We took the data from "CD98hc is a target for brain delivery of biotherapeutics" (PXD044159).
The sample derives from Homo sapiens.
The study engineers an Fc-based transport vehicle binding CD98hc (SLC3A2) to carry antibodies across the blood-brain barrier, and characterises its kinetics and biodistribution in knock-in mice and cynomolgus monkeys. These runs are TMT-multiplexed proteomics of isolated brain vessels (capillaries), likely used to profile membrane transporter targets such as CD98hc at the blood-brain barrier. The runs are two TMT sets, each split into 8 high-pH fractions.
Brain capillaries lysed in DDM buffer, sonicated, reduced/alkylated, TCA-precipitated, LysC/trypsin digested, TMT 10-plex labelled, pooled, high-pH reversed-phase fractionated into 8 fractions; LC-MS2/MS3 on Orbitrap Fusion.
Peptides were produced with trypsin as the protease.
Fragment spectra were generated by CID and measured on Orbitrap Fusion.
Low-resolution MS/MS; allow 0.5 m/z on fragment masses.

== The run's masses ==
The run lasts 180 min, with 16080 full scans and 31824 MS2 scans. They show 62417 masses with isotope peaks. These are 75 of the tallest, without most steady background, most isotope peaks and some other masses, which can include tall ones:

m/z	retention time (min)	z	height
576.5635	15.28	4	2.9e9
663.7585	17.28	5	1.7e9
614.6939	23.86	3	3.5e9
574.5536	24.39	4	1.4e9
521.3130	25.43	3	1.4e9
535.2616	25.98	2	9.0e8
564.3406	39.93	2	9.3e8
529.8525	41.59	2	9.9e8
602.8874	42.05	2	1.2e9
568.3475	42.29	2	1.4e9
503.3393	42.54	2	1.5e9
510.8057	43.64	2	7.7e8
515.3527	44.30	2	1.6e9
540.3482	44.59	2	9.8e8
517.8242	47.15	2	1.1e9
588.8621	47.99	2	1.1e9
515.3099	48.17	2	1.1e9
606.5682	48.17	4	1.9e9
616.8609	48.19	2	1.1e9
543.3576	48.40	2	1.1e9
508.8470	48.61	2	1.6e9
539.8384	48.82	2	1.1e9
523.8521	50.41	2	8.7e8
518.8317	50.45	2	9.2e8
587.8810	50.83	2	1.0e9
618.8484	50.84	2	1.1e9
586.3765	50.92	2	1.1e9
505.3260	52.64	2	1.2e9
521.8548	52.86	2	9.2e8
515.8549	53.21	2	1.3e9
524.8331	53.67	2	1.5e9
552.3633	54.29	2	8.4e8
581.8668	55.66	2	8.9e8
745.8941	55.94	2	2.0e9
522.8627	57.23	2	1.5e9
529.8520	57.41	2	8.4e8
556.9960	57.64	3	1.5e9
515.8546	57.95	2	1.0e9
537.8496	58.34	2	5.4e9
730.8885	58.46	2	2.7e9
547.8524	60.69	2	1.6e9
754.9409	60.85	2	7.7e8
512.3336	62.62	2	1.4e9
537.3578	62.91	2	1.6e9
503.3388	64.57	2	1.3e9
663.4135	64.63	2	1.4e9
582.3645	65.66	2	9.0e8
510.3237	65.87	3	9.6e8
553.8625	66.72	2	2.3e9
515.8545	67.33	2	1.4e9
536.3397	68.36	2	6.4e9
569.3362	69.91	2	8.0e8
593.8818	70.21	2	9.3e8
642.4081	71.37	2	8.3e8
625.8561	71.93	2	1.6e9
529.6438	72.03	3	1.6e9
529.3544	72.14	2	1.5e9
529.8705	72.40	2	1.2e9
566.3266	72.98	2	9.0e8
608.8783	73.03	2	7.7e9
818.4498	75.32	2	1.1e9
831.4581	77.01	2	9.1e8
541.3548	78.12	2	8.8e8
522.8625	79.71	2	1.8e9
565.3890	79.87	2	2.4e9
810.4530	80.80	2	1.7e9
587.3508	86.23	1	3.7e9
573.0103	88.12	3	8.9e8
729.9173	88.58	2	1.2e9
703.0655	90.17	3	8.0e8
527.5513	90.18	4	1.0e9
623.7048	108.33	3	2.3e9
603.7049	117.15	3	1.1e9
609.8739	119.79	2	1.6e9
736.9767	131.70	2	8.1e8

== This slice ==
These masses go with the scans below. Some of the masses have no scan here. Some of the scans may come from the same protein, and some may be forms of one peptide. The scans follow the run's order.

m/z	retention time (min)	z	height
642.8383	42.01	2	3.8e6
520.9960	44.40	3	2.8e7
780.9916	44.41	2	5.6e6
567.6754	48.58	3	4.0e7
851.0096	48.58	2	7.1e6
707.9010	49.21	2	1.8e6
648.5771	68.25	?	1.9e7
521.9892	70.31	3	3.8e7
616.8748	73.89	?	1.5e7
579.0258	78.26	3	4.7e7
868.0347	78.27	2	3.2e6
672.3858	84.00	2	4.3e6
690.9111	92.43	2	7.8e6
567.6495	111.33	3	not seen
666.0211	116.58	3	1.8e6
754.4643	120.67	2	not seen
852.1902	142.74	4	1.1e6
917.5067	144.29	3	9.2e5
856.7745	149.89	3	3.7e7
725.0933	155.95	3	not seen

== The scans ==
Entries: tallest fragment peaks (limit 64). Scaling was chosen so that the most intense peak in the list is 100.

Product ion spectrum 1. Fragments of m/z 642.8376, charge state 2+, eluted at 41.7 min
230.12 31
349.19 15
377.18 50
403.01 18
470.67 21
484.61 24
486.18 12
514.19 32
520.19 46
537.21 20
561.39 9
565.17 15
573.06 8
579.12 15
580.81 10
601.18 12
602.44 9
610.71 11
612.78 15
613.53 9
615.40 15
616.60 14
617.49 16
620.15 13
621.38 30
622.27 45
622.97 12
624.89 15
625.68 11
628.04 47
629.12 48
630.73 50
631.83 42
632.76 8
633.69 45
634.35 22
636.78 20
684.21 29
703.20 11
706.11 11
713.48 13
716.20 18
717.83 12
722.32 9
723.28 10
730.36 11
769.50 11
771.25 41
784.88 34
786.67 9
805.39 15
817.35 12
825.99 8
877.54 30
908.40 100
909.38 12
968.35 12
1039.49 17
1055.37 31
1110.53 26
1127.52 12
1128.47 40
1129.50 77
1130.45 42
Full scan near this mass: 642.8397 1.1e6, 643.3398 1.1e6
Interpretation: [TMT6plex]-FHSFGYAAR [confident, 99%]
Source protein: Heat shock 70 kDa protein 12A (HSPA12A, O43301)
Peak annotations: a1 at 349.19, b1 at 377.18, a2 at 486.18, b2 at 514.19, b7²⁺ or y5-NH3 at 520.19, y5 at 537.21, b3 at 601.18, p-H2O²⁺ at 633.69, y6 at 684.21, b4-H2O at 730.36, y7 at 771.25, b5 at 805.39, y8 at 908.40, y8 13C at 909.38, b6 at 968.35, b7 at 1039.49, b8 at 1110.53

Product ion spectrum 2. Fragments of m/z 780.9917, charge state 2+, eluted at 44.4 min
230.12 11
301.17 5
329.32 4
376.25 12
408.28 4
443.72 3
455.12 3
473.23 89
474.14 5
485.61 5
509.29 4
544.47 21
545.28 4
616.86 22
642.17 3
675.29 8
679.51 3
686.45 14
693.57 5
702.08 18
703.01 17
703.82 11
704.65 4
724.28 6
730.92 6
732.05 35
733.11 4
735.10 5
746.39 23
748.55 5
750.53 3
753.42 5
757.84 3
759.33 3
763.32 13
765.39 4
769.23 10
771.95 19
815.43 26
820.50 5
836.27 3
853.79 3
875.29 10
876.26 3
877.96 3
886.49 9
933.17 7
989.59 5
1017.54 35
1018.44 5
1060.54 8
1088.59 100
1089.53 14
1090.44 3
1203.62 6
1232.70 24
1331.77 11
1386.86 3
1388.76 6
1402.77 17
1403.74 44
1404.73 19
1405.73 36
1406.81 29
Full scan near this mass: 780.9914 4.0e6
Interpretation: [TMT6plex]-VK[TMT6plex]EAMAPK[TMT6plex] [confident, 99%]
Source protein: Beta-casein (CSN2, P02666, Bos taurus), a common contaminant
Peak annotations: a1 at 301.17, b1 at 329.32, y1 at 376.25, y2 at 473.23, y2 13C at 474.14, b5²⁺ at 509.29, y3 at 544.47, y3 13C at 545.28, y7²⁺ at 616.86, y4 at 675.29, b2 at 686.45, y5 at 746.39, p-H2O²⁺ at 771.95, b3 at 815.43, y6 at 875.29, y6 13C at 876.26, b4 at 886.49, a5 at 989.59, b5 at 1017.54, b5 13C at 1018.44, a6 at 1060.54, b6 at 1088.59, b6 13C at 1089.53, y7 at 1232.70

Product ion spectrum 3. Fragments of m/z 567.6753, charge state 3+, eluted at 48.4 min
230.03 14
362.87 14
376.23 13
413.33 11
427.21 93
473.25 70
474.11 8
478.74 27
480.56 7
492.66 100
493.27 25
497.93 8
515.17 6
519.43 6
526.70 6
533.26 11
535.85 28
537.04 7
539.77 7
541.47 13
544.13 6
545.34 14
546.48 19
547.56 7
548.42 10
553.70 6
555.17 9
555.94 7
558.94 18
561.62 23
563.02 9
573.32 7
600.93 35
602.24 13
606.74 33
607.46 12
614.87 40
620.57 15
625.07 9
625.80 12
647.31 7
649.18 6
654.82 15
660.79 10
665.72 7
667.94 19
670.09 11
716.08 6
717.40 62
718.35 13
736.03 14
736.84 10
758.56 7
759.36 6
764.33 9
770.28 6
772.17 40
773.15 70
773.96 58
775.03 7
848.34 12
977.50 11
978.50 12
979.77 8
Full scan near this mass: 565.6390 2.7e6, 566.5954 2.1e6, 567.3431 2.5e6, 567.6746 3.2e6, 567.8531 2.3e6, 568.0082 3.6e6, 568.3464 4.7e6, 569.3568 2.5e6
Interpretation: [TMT6plex]-HK[TMT6plex]EMPFPK[TMT6plex] [confident, 99%]
Source protein: Beta-casein (CSN2, P02666, Bos taurus), a common contaminant
Peak annotations: b2²⁺ at 362.87, y1 at 376.23, b3²⁺ at 427.21, y2 at 473.25, y2 13C at 474.11, b4²⁺ at 492.66, b5²⁺ at 541.47, b6²⁺ at 614.87, y3 at 620.57, y7²⁺ at 667.94, y4 at 717.40, y4 13C at 718.35, y5 at 848.34, y6 at 977.50

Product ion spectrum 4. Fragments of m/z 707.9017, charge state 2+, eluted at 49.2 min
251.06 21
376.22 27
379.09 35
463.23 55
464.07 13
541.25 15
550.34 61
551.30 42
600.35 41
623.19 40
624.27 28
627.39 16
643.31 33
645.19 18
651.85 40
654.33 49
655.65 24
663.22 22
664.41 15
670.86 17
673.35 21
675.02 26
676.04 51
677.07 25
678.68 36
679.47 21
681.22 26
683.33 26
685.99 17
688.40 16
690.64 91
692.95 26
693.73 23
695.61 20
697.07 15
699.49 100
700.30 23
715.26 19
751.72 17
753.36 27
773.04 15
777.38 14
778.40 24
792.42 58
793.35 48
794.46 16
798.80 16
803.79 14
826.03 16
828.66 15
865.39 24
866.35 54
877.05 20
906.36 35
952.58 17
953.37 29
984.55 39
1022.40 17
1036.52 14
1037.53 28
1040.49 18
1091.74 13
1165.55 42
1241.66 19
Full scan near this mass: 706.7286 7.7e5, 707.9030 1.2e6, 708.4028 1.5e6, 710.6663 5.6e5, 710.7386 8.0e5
Interpretation: LHQMIELSSK[TMT6plex] [confident, 99%]
Source protein: Heat shock 70 kDa protein 12A (HSPA12A, O43301)
Peak annotations: b2 at 251.06, y1 at 376.22, b3 at 379.09, y2 at 463.23, y2 13C at 464.07, y3 at 550.34, b5 at 623.19, y9²⁺ at 651.85, y4 at 663.22, y5 at 792.42, b7 at 865.39, b8 at 952.58, b9-NH3 at 1022.40, y7 at 1036.52

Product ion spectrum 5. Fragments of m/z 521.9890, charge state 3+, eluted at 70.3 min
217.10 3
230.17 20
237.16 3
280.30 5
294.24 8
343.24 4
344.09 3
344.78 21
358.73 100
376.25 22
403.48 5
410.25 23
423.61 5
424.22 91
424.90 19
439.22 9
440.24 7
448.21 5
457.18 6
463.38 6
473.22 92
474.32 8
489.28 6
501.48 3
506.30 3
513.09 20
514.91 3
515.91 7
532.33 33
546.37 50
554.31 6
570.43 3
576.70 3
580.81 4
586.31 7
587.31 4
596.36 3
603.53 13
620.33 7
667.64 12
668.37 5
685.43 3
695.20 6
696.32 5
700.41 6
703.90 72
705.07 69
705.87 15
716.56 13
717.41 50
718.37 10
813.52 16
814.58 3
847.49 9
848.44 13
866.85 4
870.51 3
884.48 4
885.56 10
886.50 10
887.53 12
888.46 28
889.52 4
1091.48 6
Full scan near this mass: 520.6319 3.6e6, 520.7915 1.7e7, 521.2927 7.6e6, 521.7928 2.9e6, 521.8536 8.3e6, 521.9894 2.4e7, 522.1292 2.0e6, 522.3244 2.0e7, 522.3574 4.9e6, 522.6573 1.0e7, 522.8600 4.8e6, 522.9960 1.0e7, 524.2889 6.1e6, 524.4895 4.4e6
Compared with scan 3, this peptide measures about 137.06 Da lighter. Recurring here: that scan's y1, y2, y3, y4 and y5. Shifted by that mass, divided by the ion's charge: scan 3's b2²⁺ to 294.24 (b1²⁺ here), b3²⁺ to 358.73 (b2²⁺ here), b4²⁺ to 424.22 (b3²⁺ here), b6²⁺ to 546.37 (b5²⁺ here).
Interpretation: [TMT6plex]-K[TMT6plex]EMPFPK[TMT6plex] [confident, 99%]
Source protein: Beta-casein (CSN2, P02666, Bos taurus), a common contaminant
Peak annotations: y2²⁺ at 237.16, b1²⁺ at 294.24, b2²⁺ at 358.73, y1 at 376.25, b3²⁺ at 424.22, y5²⁺ at 424.90, y2 at 473.22, y2 13C at 474.32, y6²⁺ at 489.28, b5²⁺ at 546.37, y3 at 620.33, y4-NH3 at 700.41, b2 at 716.56, y4 at 717.41, y4 13C at 718.37, b3 at 847.49, y5 at 848.44, b5 at 1091.48

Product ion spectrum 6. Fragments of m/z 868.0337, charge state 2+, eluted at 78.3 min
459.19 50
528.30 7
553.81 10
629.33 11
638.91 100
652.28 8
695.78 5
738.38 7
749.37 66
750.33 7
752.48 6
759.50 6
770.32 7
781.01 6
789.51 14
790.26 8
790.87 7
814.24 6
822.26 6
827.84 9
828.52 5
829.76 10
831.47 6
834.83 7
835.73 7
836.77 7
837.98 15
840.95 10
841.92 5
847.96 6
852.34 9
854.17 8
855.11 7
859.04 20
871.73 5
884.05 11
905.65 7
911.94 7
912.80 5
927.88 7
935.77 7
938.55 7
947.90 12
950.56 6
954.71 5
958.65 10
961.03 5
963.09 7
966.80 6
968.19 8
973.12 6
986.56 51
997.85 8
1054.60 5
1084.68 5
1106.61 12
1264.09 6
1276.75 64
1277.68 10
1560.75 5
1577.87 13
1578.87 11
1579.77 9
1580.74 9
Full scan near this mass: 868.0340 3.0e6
Interpretation: [TMT6plex]-GGDGIK[TMT6plex]PPPIIGR [confident, 99%]
Source protein: Obg-like ATPase 1 (OLA1, Q9NTK5)
Peak annotations: b3 at 459.19, y8²⁺ at 553.81, b5 at 629.33, y10²⁺ at 638.91, y6 at 652.28, y7 at 749.37, y7 13C at 750.33, p-H2O²⁺ at 859.04, b6 at 986.56, y8 at 1106.61, y10 at 1276.75, b12 at 1560.75

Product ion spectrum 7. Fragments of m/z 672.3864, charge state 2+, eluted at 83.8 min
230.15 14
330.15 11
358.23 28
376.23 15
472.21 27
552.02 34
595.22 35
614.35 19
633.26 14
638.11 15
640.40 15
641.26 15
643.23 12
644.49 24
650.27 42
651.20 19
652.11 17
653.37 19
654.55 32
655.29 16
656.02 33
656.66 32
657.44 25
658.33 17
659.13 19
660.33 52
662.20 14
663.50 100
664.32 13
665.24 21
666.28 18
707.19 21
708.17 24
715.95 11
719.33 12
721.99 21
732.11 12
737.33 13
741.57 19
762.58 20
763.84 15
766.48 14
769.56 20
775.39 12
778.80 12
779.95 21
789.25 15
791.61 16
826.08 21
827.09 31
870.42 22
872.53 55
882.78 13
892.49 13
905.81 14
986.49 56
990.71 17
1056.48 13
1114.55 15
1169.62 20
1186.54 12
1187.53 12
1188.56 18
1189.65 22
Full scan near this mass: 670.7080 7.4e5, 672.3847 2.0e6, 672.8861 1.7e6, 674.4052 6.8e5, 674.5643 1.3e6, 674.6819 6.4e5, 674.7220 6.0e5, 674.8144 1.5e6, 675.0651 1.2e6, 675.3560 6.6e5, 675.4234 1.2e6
Interpretation: [TMT6plex]-QNPSITWIR [confident, 99%]
Source protein: Neuroplastin (NPTN, Q9Y639)
Peak annotations: a1 at 330.15, b1 at 358.23, b2 at 472.21, p-H2O²⁺ at 663.50, y6 at 775.39, b6 at 870.42, y7 at 872.53, y8 at 986.49, b7 at 1056.48, b8 at 1169.62

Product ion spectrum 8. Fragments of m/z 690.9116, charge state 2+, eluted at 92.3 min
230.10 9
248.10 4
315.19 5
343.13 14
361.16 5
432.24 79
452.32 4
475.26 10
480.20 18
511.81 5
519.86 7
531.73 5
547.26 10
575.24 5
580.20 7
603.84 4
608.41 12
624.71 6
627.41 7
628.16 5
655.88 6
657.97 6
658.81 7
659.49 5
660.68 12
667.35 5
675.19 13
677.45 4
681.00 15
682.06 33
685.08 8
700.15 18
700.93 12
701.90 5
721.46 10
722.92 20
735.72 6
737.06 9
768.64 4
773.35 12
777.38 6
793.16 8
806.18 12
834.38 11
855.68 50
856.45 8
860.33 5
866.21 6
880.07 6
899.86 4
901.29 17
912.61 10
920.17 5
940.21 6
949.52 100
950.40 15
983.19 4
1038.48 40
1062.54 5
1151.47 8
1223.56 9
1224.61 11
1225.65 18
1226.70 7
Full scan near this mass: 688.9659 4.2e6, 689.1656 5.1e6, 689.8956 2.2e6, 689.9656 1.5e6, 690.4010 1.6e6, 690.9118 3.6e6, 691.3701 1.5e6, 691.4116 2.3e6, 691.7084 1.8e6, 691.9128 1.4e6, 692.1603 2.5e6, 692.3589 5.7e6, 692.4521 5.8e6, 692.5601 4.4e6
Interpretation: [TMT6plex]-LHQLLDLSGR [confident, 99%]
Source protein: Heat shock 70 kDa protein 12B (HSPA12B, Q96MM6)
Peak annotations: a1 at 315.19, b1 at 343.13, y4 at 432.24, a2 at 452.32, b6²⁺ at 475.26, b2 at 480.20, y9²⁺ at 519.86, y5 at 547.26, a3 at 580.20, b3 at 608.41, p-H2O²⁺ at 682.06, b4 at 721.46, y7 at 773.35, b5 at 834.38, y8 at 901.29, b6 at 949.52, b6 13C at 950.40, y9 at 1038.48, b7 at 1062.54

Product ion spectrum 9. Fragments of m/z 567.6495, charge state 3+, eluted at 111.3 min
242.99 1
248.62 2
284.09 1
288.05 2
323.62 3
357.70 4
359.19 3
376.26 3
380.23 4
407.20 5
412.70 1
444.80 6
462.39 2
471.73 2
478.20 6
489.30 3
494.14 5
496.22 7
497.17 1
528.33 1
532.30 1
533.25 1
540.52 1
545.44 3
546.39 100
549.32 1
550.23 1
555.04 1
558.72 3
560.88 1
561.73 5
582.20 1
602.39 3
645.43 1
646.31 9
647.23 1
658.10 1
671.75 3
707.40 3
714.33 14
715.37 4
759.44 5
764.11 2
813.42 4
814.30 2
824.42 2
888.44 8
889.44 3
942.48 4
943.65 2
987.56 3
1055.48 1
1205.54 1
Interpretation: [TMT6plex]-TM[Oxidation]PALEVFAHALR [confident, 99%]
Source protein: Heat shock 70 kDa protein 12B (HSPA12B, Q96MM6)
Peak annotations: y4²⁺ at 248.62, y6²⁺ at 357.70, y3 at 359.19, y7²⁺ at 407.20, b6²⁺ at 444.80, y8²⁺ at 471.73, b2 at 478.20, b7²⁺ at 494.14, y4 at 496.22, y4 13C at 497.17, b8-H2O²⁺ at 558.72, b4 at 646.31, b4 13C at 647.23, b10²⁺ at 671.75, b11²⁺ at 707.40, y6 at 714.33, y6 13C at 715.37, b5 at 759.44, b12²⁺ at 764.11, y7 at 813.42, y7 13C at 814.30, b6 at 888.44, b6 13C at 889.44, y8 at 942.48, y8 13C at 943.65, b7 at 987.56

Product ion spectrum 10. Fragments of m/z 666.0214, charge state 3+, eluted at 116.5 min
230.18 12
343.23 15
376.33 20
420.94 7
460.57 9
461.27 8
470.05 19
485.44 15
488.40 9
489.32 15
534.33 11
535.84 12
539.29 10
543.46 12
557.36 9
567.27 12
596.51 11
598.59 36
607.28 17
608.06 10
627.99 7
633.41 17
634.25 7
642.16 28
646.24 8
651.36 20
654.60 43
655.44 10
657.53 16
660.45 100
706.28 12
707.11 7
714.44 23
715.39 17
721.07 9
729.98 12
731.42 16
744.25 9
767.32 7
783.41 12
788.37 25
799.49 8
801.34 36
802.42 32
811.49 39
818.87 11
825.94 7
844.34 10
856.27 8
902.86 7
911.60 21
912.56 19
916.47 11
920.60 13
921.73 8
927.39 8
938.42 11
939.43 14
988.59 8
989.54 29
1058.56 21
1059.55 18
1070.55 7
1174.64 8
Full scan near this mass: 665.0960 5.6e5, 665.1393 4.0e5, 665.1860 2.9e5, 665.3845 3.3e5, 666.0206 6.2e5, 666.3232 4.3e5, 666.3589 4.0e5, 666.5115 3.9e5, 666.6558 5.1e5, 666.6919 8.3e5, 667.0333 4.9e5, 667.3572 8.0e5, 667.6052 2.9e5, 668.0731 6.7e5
Interpretation: [TMT6plex]-LLTPEGAFHSFGYTAR [confident, 99%]
Source protein: Heat shock 70 kDa protein 12B (HSPA12B, Q96MM6)
Peak annotations: b1 at 343.23, b6²⁺ at 420.94, y8²⁺ at 470.05, y9²⁺ at 543.46, b3 at 557.36, y5 at 567.27, b9²⁺ at 598.59, y11²⁺ at 607.28, b10²⁺ at 642.16, b4 at 654.60, b4 13C at 655.44, p-H2O³⁺ at 660.45, y6 at 714.44, b12²⁺ at 744.25, b5 or y7-H2O at 783.41, y7 at 801.34, b7 or b15²⁺ at 911.60, y8 at 938.42, b8 at 1058.56

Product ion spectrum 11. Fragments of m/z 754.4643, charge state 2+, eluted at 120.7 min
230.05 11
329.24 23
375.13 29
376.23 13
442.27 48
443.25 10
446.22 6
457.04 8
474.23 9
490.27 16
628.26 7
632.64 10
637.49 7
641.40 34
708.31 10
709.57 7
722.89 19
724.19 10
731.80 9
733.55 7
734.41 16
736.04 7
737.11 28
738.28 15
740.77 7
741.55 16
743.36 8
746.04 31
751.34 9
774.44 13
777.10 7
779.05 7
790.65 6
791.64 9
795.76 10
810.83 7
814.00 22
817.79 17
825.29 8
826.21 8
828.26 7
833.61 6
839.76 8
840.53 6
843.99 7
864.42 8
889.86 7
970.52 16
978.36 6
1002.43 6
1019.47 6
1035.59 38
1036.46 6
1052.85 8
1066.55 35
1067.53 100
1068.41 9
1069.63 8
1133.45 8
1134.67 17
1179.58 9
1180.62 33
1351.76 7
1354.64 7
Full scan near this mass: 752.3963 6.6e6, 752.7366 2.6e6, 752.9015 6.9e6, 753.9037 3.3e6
Interpretation: no reliable match

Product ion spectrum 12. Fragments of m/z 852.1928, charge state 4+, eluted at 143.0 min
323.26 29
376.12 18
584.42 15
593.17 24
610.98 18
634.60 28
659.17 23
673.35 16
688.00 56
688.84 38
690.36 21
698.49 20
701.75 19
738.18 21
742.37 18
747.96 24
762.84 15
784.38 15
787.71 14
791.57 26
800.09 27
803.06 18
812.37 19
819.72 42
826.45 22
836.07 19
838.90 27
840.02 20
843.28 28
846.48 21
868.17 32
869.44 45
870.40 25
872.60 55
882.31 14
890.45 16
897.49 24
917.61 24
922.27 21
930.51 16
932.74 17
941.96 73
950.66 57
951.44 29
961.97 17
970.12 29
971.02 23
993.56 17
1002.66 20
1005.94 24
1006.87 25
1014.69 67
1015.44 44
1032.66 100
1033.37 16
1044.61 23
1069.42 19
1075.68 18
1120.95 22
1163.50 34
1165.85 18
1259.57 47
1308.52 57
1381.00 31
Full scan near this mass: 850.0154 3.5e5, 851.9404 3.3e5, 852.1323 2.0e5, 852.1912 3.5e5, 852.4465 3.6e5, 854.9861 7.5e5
Interpretation: [TMT6plex]-GLLALGDYMNVQCHACIGGTNVGEDIRK[TMT6plex] [fairly confident, 90%]
Source protein: Eukaryotic initiation factor 4A-III (EIF4A3, P38919)
Peak annotations: y3²⁺ at 323.26, y1 at 376.12, b4 at 584.42, y11²⁺ at 688.00, y21³⁺ at 846.48, b7 at 869.44, b7 13C at 870.40, b8 at 1032.66, b9 at 1163.50, b23²⁺ or b10-H2O at 1259.57, b25²⁺ at 1381.00

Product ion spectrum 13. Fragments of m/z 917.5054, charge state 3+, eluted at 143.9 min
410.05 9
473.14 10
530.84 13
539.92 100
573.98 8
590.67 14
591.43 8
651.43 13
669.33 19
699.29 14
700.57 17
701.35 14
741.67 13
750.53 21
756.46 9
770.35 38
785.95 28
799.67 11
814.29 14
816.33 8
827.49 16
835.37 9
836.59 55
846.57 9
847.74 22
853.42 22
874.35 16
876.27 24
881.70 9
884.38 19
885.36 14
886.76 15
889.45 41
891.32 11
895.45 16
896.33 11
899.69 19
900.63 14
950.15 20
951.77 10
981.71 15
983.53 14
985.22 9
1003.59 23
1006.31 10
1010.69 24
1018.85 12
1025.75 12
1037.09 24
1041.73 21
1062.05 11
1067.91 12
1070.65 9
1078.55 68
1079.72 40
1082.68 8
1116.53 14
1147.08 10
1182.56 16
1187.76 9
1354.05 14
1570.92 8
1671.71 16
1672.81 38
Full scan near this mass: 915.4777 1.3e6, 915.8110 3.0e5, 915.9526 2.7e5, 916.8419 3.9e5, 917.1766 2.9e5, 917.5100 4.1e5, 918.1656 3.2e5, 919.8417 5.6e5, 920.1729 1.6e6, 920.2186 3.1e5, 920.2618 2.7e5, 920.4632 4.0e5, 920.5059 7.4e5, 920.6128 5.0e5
Interpretation: [TMT6plex]-ISFPPSC[Carbamidomethyl]PDAVVATPPGASPPVK[TMT6plex] via the M+1 peak [fairly confident, 90%]
Source protein: Actin filament-associated protein 1-like 2 (AFAP1L2, Q8N4X5)
Peak annotations: y9²⁺ at 539.92, b10²⁺ or y4-H2O at 651.43, y4 at 669.33, b12²⁺ at 750.53, y5 at 756.46, b13²⁺ at 785.95, y6 at 827.49, b14²⁺ at 836.59, y7 at 884.38, y9 at 1078.55, y9 13C at 1079.72, b22²⁺ at 1187.76, b14 at 1671.71

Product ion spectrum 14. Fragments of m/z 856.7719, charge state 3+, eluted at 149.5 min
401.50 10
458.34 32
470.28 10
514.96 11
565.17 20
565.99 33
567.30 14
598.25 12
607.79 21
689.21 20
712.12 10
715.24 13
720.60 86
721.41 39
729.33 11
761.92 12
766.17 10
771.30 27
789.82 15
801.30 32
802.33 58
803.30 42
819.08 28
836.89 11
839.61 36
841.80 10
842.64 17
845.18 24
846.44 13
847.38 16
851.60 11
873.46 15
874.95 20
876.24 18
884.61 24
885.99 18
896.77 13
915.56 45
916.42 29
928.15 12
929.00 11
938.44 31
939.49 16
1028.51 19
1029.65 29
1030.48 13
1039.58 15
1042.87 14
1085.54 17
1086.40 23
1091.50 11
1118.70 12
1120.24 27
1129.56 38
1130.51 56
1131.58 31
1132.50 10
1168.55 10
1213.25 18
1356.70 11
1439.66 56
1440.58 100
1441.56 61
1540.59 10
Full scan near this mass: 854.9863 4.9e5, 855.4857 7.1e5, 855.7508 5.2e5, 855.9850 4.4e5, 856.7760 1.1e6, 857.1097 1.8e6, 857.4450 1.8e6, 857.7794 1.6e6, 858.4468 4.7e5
Compared with scan 10, the neutral mass is about 572.25 Da heavier. Recurring here: scan 10's y5, y7 and y8. Moved by the same mass, divided by the ion's charge: that scan's b1 to 915.56 (b6 here), b3 to 1129.56 (b8 here), b9²⁺ to 884.61 (b14²⁺ here), b10²⁺ to 928.15 (b15²⁺ here).
Interpretation: [TMT6plex]-TPTC[Carbamidomethyl]LLLTPEGAFHSFGYTAR [confident, 99%]
Source protein: Heat shock 70 kDa protein 12B (HSPA12B, Q96MM6)
Peak annotations: b6²⁺ at 458.34, y5 at 567.30, y11-H2O²⁺ at 598.25, y11²⁺ at 607.79, b4 at 689.21, y13²⁺ at 720.60, y14-H2O²⁺ at 761.92, y14²⁺ at 771.30, y7 at 801.30, b5 at 802.33, b14²⁺ at 884.61, b6 at 915.56, b6 13C at 916.42, b15²⁺ at 928.15, y8 at 938.44, y8 13C at 939.49, b7 at 1028.51, y9 at 1085.54, b8 at 1129.56, y13 at 1439.66, y14 at 1540.59

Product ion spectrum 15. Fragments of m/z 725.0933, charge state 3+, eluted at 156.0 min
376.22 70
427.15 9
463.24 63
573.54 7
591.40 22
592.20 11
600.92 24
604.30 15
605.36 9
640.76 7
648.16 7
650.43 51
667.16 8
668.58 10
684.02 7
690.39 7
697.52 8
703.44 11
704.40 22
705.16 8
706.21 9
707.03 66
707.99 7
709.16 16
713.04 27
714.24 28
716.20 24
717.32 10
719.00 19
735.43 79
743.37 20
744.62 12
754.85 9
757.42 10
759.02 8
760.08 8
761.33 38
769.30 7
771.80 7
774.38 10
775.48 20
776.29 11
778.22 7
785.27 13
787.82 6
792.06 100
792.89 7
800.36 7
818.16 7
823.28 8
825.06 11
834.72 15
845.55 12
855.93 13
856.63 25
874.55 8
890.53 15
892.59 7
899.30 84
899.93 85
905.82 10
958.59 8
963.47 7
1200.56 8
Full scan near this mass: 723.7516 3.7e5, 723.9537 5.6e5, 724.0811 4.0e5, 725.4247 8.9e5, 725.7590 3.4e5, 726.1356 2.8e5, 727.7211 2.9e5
Interpretation: [TMT6plex]-ITPM[Oxidation]NADVIVLGLQSK[TMT6plex] [confident, 99%]
Source protein: Actin filament-associated protein 1-like 2 (AFAP1L2, Q8N4X5)
Peak annotations: y1 at 376.22, y2 at 463.24, y3 at 591.40, y3 13C at 592.20, b9²⁺ at 600.92, b10²⁺ at 650.43, y4 at 704.40, b11²⁺ at 707.03, p-H2O³⁺ at 719.00, b12²⁺ at 735.43, y12²⁺ or y5-H2O at 743.37, y5 at 761.33, a5 at 774.38, b5-NH3 at 785.27, b13²⁺ at 792.06, b14²⁺ at 855.93, y6 at 874.55, b15-H2O²⁺ at 890.53, b15²⁺ at 899.93, b9 at 1200.56

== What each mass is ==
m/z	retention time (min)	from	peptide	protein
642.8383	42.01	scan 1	[TMT6plex]-FHSFGYAAR	HSPA12A
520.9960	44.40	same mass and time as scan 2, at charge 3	[TMT6plex]-VK[TMT6plex]EAMAPK[TMT6plex]	CSN2 of Bos taurus, a contaminant
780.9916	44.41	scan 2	[TMT6plex]-VK[TMT6plex]EAMAPK[TMT6plex]	CSN2 of Bos taurus, a contaminant
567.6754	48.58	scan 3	[TMT6plex]-HK[TMT6plex]EMPFPK[TMT6plex]	CSN2 of Bos taurus, a contaminant
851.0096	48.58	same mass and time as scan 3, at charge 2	[TMT6plex]-HK[TMT6plex]EMPFPK[TMT6plex]	CSN2 of Bos taurus, a contaminant
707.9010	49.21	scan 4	LHQMIELSSK[TMT6plex]	HSPA12A
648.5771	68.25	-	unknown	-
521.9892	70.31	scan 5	[TMT6plex]-K[TMT6plex]EMPFPK[TMT6plex]	CSN2 of Bos taurus, a contaminant
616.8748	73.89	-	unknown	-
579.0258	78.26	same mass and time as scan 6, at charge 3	[TMT6plex]-GGDGIK[TMT6plex]PPPIIGR	OLA1
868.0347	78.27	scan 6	[TMT6plex]-GGDGIK[TMT6plex]PPPIIGR	OLA1
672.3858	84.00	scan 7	[TMT6plex]-QNPSITWIR	NPTN
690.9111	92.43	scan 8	[TMT6plex]-LHQLLDLSGR	HSPA12B
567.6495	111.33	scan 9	[TMT6plex]-TM[Oxidation]PALEVFAHALR	HSPA12B
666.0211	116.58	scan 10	[TMT6plex]-LLTPEGAFHSFGYTAR	HSPA12B
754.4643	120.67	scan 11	unknown	-
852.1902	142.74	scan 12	[TMT6plex]-GLLALGDYMNVQCHACIGGTNVGEDIRK[TMT6plex]	EIF4A3
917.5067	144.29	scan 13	[TMT6plex]-ISFPPSC[Carbamidomethyl]PDAVVATPPGASPPVK[TMT6plex] via the M+1 peak	AFAP1L2
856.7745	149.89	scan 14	[TMT6plex]-TPTC[Carbamidomethyl]LLLTPEGAFHSFGYTAR	HSPA12B
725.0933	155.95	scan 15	[TMT6plex]-ITPM[Oxidation]NADVIVLGLQSK[TMT6plex]	AFAP1L2

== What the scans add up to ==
- Scans 1 and 4: 2 peptides of Heat shock 70 kDa protein 12A (HSPA12A, O43301). These scans cover residues 111-119 and 251-260 of its 675 residues.
- Scans 2, 3 and 5: 3 peptides of Beta-casein (CSN2, P02666, Bos taurus), a common contaminant. These scans cover residues 113-128 of its 224 residues.
- Scans 8, 9, 10 and 14: 4 peptides of Heat shock 70 kDa protein 12B (HSPA12B, Q96MM6). These scans cover residues 103-123, 166-178 and 255-264 of its 686 residues.
- Scans 13 and 15: 2 peptides of Actin filament-associated protein 1-like 2 (AFAP1L2, Q8N4X5). These scans cover residues 241-256 and 622-644 of its 818 residues.